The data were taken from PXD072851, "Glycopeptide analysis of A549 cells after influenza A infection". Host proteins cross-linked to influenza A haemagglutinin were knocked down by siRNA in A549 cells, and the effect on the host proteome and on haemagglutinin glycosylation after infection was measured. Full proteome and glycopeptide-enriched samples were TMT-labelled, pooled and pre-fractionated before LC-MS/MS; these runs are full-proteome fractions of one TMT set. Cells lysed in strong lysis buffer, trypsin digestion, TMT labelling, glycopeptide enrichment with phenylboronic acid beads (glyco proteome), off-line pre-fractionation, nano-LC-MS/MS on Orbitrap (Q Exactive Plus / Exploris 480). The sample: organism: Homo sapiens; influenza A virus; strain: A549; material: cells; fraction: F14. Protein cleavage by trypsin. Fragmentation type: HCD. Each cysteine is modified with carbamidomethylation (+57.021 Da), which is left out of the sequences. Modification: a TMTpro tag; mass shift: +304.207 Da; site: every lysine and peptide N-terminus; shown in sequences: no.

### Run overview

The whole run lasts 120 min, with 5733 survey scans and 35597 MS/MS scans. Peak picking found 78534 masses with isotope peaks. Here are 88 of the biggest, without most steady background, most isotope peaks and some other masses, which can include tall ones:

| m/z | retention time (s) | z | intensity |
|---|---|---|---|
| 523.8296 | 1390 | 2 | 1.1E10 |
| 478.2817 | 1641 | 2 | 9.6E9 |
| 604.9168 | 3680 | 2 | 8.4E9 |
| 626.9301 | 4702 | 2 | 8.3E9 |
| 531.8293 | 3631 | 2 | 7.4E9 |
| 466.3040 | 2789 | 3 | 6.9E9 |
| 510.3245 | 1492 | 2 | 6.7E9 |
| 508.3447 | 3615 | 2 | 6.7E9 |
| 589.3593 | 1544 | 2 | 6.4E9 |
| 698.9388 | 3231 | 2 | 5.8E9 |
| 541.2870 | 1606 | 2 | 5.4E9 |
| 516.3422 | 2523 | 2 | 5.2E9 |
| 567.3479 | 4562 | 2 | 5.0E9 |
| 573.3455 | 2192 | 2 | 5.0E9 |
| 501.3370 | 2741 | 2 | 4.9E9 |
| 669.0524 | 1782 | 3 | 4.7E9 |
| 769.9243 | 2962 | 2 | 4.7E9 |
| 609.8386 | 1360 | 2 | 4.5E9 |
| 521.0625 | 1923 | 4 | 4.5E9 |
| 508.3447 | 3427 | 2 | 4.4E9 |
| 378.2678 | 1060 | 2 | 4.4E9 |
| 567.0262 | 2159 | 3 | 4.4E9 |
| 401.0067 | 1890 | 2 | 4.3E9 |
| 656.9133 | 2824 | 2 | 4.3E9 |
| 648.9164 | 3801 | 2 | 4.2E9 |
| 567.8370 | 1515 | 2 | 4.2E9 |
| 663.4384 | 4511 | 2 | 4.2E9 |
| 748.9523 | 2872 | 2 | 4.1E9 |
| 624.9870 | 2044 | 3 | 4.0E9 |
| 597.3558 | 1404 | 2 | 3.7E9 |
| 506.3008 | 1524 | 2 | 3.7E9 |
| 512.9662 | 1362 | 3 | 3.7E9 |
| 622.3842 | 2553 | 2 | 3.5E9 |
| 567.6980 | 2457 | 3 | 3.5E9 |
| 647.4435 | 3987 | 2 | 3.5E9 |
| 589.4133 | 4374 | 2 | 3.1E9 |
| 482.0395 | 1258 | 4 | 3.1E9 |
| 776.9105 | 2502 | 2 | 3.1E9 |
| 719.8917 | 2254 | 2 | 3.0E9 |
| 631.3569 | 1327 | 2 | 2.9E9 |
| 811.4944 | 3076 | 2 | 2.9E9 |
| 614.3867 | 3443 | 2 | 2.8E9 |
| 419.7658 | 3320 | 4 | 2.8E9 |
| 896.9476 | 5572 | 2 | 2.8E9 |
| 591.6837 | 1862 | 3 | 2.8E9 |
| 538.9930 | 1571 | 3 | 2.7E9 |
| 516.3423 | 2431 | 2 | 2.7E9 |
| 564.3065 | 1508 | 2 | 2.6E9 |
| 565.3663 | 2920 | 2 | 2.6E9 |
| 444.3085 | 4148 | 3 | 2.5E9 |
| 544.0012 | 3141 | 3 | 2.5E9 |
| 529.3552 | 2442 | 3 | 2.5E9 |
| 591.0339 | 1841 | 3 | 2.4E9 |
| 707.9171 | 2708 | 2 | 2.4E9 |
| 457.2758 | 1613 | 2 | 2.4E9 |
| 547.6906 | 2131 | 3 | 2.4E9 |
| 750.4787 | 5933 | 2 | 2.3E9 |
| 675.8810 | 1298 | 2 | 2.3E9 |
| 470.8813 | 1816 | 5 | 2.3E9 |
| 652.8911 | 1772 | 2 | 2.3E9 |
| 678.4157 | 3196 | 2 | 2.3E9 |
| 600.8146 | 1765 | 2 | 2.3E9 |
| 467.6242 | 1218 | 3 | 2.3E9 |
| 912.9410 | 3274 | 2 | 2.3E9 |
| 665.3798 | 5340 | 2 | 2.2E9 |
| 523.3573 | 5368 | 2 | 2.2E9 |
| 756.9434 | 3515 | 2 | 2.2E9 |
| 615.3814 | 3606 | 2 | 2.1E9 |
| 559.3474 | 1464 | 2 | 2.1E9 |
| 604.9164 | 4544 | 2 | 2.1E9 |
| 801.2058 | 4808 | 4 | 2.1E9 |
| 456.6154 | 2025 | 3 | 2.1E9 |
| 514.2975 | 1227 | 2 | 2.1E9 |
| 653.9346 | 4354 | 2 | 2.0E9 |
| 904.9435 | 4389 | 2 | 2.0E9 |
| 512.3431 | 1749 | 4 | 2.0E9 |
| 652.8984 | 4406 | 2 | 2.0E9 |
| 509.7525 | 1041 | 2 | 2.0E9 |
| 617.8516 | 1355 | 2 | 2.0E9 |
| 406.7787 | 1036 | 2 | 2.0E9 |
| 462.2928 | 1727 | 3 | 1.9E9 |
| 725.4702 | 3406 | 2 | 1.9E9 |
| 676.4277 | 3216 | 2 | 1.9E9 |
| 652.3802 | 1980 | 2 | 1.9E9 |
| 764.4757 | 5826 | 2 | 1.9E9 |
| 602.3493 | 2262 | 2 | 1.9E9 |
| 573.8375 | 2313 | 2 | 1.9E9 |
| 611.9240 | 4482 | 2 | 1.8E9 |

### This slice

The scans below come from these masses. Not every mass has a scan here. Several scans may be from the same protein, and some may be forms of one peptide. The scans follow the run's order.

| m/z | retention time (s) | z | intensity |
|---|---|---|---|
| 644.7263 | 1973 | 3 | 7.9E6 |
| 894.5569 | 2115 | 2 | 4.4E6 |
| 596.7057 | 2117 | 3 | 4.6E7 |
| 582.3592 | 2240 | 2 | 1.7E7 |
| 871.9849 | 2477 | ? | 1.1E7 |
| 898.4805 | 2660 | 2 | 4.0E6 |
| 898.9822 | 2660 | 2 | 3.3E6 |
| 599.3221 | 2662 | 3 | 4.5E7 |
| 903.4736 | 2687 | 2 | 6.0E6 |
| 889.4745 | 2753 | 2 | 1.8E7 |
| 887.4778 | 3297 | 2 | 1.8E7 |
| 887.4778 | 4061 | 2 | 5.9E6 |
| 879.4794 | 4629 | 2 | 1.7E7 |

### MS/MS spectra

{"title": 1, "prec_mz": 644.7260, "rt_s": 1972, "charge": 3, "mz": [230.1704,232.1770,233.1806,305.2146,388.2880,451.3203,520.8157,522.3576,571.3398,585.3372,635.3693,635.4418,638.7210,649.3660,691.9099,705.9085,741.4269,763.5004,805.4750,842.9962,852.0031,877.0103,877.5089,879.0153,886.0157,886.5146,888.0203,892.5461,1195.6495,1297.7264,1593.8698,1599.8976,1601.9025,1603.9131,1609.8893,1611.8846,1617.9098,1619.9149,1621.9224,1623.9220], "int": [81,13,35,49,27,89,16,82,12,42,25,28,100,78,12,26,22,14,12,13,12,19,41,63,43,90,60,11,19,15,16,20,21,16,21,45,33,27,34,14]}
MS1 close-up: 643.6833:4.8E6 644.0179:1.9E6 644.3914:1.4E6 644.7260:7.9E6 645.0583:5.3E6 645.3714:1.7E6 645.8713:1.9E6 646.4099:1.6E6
Top candidate: KSSEEQIAK
Posterior probability: 99%
Labelled peaks: 305.21 tag ion, 451.32 y1, 520.82 b4(2+), 522.36 y2, 585.34 b5(2+), 635.44 y3, 638.72 parent-H2O(3+), 649.37 b6(2+), 705.91 b7(2+), 741.43 b8(2+), 763.50 y4, 892.55 y5, 1195.65 y8, 1297.73 b6

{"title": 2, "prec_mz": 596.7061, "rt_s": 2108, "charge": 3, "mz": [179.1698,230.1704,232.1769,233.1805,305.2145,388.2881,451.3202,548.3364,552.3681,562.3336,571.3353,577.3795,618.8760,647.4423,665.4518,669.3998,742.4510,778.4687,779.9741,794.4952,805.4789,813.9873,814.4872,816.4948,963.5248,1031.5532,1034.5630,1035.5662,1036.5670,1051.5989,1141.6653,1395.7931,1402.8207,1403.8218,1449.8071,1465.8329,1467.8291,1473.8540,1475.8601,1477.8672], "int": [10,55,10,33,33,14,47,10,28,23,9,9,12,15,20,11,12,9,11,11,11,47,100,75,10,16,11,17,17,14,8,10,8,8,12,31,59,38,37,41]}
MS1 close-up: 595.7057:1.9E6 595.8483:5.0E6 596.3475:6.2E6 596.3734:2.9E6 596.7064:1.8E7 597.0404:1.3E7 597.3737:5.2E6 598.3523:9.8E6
Top candidate: KEQELTK
Posterior probability: 95%
Labelled peaks: 305.21 tag ion, 451.32 y1, 552.37 y2, 562.33 b4(2+), 618.88 b5(2+), 647.44 y3-H2O, 665.45 y3, 669.40 b6(2+), 794.50 y4, 1034.56 y6-NH3, 1051.60 y6

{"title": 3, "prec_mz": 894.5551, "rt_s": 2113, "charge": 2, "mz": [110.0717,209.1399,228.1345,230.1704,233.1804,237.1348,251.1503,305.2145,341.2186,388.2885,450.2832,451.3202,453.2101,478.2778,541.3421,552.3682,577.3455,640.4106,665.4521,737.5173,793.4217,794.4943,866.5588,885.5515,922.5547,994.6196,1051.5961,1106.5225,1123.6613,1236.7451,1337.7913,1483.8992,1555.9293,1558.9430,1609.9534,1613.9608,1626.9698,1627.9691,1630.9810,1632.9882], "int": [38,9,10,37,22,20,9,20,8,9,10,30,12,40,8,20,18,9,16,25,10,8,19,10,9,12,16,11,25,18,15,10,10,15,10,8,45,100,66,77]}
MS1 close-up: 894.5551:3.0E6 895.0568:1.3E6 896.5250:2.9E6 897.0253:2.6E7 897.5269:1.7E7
Same neutral mass as scan 2, at another charge and at about the same time. Shared peaks include scan 2's y1, y2, y3, y4 and y6.
Top candidate: KEQELTK
Posterior probability: 99%
Labelled peaks: 305.21 tag ion, 451.32 y1, 552.37 y2, 665.45 y3, 737.52 b1, 794.49 y4, 866.56 b2, 885.55 parent-H2O(2+), 922.55 y5, 994.62 b3, 1051.60 y6, 1123.66 b4, 1236.75 b5, 1337.79 b6

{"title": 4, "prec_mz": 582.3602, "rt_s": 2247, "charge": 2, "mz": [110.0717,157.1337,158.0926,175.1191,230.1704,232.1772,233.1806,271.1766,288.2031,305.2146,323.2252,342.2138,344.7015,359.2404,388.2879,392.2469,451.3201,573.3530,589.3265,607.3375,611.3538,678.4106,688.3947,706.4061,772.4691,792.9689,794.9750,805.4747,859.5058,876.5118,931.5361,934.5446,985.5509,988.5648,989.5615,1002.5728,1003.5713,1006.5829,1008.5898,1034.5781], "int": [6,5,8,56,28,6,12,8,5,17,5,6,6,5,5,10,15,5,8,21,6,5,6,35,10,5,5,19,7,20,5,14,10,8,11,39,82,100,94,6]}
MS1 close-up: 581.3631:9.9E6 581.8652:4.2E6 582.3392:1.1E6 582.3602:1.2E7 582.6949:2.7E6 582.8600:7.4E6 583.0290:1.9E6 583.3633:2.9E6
Top candidate: SGASVVAIR
Posterior probability: 99%
Labelled peaks: 158.09 y1-NH3, 175.12 y1, 271.18 y2-NH3, 288.20 y2, 305.21 tag ion, 342.21 y3-NH3, 359.24 y3, 392.25 b1, 573.35 parent-H2O(2+), 589.33 b4-H2O, 607.34 b4, 678.41 a5, 688.39 b5-H2O, 706.41 b5, 772.47 y8, 805.47 b6, 876.51 b7

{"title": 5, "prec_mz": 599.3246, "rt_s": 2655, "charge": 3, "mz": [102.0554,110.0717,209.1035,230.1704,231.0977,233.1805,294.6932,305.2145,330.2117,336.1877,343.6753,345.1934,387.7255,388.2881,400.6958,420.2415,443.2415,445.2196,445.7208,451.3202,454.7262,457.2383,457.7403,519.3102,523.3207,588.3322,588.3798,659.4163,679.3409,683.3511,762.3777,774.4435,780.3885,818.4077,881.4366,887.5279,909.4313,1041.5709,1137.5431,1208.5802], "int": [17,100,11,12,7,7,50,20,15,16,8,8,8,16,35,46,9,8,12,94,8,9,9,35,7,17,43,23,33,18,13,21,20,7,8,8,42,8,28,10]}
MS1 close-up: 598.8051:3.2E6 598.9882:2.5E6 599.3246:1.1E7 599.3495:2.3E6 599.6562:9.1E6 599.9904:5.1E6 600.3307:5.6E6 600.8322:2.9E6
Top candidate: DVCTELDAHK
Posterior probability: 99%
Labelled peaks: 102.06 immonium E, 110.07 immonium H, 209.10 internal-AH, 231.10 internal-TE, 294.69 y2(2+), 305.21 tag ion, 330.21 y3(2+), 387.73 y4(2+), 420.24 b1, 451.32 y1, 519.31 b2, 588.38 y2, 659.42 y3, 679.34 b3, 762.38 b4-H2O, 774.44 y4, 780.39 b4, 881.44 a5, 887.53 y5, 909.43 b5, 1137.54 b7, 1208.58 b8

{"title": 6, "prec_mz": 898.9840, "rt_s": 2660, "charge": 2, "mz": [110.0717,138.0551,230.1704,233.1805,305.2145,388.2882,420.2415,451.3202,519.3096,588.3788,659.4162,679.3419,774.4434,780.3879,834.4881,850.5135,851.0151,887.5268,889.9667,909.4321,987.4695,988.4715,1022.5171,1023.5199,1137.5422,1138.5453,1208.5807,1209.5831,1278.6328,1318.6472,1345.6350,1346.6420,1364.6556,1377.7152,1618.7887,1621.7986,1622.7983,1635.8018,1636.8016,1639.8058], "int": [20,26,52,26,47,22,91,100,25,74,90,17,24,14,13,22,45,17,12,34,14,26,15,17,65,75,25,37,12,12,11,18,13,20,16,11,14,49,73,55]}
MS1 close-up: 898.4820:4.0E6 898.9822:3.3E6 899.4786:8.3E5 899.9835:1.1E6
Top candidate: DVCTELDAHK selected as M+1
Posterior probability: 99%
Labelled peaks: 110.07 immonium H, 305.21 tag ion, 420.24 b1, 451.32 y1, 519.31 b2, 588.38 y2, 659.42 y3, 679.34 b3, 774.44 y4, 780.39 b4, 887.53 y5, 889.97 parent-NH3(2+), 909.43 b5, 1022.52 b6, 1023.52 b6 13C, 1137.54 b7, 1138.55 b7 13C, 1208.58 b8, 1209.58 b8 13C, 1345.64 b9, 1346.64 b9 13C

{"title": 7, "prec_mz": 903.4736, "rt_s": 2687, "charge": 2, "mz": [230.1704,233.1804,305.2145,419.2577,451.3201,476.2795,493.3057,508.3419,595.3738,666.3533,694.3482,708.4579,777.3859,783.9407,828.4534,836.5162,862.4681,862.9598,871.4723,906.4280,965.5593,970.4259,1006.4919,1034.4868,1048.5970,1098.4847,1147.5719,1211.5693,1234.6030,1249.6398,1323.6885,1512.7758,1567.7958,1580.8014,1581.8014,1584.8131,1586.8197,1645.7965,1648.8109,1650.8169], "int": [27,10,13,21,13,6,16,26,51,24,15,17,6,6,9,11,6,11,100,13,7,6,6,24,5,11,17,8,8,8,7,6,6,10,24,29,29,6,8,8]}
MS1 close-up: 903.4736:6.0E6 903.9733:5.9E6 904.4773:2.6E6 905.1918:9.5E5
Top candidate: NGW[Dioxidation]M[Oxidation]EQISGK
Posterior probability: 90%
Labelled peaks: 305.21 tag ion, 419.26 b1, 451.32 y1, 476.28 b2, 508.34 y2, 595.37 y3, 666.35 a3, 694.35 b3, 708.46 y4, 777.39 b4-CH4SO, 836.52 y5, 871.47 parent-CH4SO(2+), 906.43 b5-CH4SO, 965.56 y6, 970.43 b5, 1034.49 b6-CH4SO, 1048.60 y7-CH4SO, 1098.48 b6, 1147.57 b7-CH4SO, 1211.57 b7, 1234.60 b8-CH4SO, 1323.69 y9-CH4SO

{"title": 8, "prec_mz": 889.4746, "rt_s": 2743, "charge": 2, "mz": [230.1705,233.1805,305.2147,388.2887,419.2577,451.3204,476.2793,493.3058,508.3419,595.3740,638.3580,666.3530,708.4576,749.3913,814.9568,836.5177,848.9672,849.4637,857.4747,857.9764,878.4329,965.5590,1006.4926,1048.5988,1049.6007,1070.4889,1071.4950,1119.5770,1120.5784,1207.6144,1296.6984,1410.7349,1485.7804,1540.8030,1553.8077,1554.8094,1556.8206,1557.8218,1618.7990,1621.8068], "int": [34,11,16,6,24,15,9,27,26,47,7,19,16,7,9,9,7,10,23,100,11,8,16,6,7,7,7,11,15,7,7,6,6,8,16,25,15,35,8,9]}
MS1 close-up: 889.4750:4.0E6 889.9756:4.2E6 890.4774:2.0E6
Against scan 7, this peptide measures about 28.00 Da lighter. Shared peaks include scan 7's b1, b2, y1, y2, y3, y4, y5 and y6. Moved by the same mass: that scan's b3 to 666.35, b6 to 1070.49.
Top candidate: NGW[Trp->Kynurenin]M[Oxidation]EQISGK
Posterior probability: 90%
Labelled peaks: 305.21 tag ion, 419.26 b1, 451.32 y1, 476.28 b2, 508.34 y2, 595.37 y3, 638.36 a3, 666.35 b3, 708.46 y4, 749.39 b4-CH4SO, 836.52 y5, 857.47 parent-CH4SO(2+), 878.43 b5-CH4SO, 965.56 y6, 1006.49 b6-CH4SO, 1048.60 y7-CH4SO, 1049.60 y7-CH4SO 13C, 1070.49 b6, 1071.50 b6 13C, 1119.58 b7-CH4SO, 1120.58 b7-CH4SO 13C

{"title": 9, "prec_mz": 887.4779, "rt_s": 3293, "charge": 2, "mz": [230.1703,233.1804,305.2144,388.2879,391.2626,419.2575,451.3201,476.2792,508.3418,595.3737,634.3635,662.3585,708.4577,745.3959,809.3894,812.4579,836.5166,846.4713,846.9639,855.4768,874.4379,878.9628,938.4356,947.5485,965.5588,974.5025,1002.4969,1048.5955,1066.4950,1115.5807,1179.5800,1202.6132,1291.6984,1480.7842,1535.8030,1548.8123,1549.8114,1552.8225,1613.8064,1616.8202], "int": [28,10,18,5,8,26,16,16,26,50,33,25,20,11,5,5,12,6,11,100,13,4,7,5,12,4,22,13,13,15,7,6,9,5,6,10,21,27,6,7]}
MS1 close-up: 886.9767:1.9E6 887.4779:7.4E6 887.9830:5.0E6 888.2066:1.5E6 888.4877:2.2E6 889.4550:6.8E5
Against scan 8, the neutral mass is about 3.99 Da lighter. Recurring here: that scan's b1, b2, y1, y2, y3, y4, y5 and y6. Shifted by that mass: that scan's b3 to 662.36, b6 to 1066.50.
Top candidate: NGWM[Oxidation]EQISGK
Posterior probability: 99%
Labelled peaks: 305.21 tag ion, 391.26 a1, 419.26 b1, 451.32 y1, 476.28 b2, 508.34 y2, 595.37 y3, 634.36 a3, 662.36 b3, 708.46 y4, 745.40 b4-CH4SO, 809.39 b4, 836.52 y5, 855.48 parent-CH4SO(2+), 874.44 b5-CH4SO, 878.96 parent-NH3(2+), 938.44 b5, 947.55 y6-H2O, 965.56 y6, 1002.50 b6-CH4SO, 1048.60 y7-CH4SO, 1066.50 b6, 1115.58 b7-CH4SO, 1179.58 b7, 1202.61 b8-CH4SO, 1291.70 y9-CH4SO

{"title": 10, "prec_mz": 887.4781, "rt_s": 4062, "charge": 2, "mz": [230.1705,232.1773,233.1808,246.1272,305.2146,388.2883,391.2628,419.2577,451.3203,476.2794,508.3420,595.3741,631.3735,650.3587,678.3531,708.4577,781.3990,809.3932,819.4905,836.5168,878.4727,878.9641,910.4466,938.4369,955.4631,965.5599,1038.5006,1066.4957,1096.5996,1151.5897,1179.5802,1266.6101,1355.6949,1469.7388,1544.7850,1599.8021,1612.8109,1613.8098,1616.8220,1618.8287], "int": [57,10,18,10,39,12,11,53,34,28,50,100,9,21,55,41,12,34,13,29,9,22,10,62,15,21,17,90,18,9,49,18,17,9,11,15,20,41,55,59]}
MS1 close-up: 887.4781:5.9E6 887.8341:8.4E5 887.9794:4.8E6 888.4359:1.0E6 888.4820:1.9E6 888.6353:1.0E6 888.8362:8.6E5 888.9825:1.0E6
The same precursor as scan 9, but 13 min later. A modification may sit on another residue here, which would move the fragments between the two sites. Recurring here: scan 9's b6, b7, y1, y2, y3, y4, y5 and y6.
Top candidate: NGW[Oxidation]MEQISGK
Posterior probability: 99%
Labelled peaks: 305.21 tag ion, 391.26 a1, 419.26 b1, 451.32 y1, 476.28 b2, 508.34 y2, 595.37 y3, 650.36 a3, 678.35 b3, 708.46 y4, 781.40 a4, 809.39 b4, 819.49 y5-NH3, 836.52 y5, 878.47 parent-H2O(2+), 878.96 parent-NH3(2+), 910.45 a5, 938.44 b5, 965.56 y6, 1038.50 a6, 1066.50 b6, 1096.60 y7, 1151.59 a7, 1179.58 b7, 1266.61 b8, 1355.69 y9

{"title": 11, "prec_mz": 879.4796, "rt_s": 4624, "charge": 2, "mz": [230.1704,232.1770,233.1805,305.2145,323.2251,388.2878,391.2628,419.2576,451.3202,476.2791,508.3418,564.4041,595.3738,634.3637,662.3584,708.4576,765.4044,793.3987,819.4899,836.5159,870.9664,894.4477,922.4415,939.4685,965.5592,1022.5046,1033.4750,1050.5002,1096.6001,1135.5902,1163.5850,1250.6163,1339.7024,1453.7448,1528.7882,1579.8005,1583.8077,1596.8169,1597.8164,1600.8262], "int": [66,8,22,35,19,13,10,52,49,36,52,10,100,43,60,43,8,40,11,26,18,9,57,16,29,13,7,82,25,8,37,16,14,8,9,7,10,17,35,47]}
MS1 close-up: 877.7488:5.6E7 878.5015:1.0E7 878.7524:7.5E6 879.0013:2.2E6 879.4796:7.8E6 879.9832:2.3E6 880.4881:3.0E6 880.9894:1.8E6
Against scan 9, the neutral mass is about 16.00 Da lighter. Shared peaks include that scan's b2, b3, y1, y2, y3, y4, y5 and y6. Shifted by that mass: scan 9's b4 to 793.40, b5 to 922.44, b6 to 1050.50, b7 to 1163.59.
Top candidate: NGWMEQISGK
Posterior probability: 99%
Labelled peaks: 305.21 tag ion, 391.26 a1, 419.26 b1, 451.32 y1, 476.28 b2, 508.34 y2, 595.37 y3, 634.36 a3, 662.36 b3, 708.46 y4, 765.40 a4, 793.40 b4, 819.49 y5-NH3, 836.52 y5, 870.97 parent-NH3(2+), 894.45 a5, 922.44 b5, 965.56 y6, 1022.50 a6, 1033.48 b6-NH3, 1050.50 b6, 1096.60 y7, 1135.59 a7, 1163.59 b7, 1250.62 b8, 1339.70 y9

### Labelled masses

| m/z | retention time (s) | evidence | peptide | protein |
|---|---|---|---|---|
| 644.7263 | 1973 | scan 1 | KSSEEQIAK | GOLGA4 |
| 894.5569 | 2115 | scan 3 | KEQELTK | GOLGA4 |
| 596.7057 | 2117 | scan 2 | KEQELTK | GOLGA4 |
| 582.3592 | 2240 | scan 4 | SGASVVAIR | HP1BP3 |
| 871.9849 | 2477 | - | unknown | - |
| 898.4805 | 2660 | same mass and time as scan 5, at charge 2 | DVCTELDAHK | GOLGA4 |
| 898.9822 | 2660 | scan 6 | DVCTELDAHK selected as M+1 | GOLGA4 |
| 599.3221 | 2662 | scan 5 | DVCTELDAHK | GOLGA4 |
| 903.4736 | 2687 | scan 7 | NGW[Dioxidation]M[Oxidation]EQISGK | HP1BP3 |
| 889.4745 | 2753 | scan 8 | NGW[Trp->Kynurenin]M[Oxidation]EQISGK | HP1BP3 |
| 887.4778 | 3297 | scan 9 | NGWM[Oxidation]EQISGK | HP1BP3 |
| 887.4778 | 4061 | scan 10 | NGW[Oxidation]MEQISGK | HP1BP3 |
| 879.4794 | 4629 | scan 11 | NGWMEQISGK | HP1BP3 |

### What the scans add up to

- Scans 1, 2, 3, 5 and 6: 3 peptides of Golgin subfamily A member 4 (GOLGA4, Q13439). These scans cover residues 472-480, 492-498 and 851-860 of its 2230 residues.
- Scans 4, 7, 8, 9, 10 and 11: 2 peptides of Heterochromatin protein 1-binding protein 3 (HP1BP3, Q5SSJ5). These scans cover residues 176-184 and 394-403 of its 553 residues.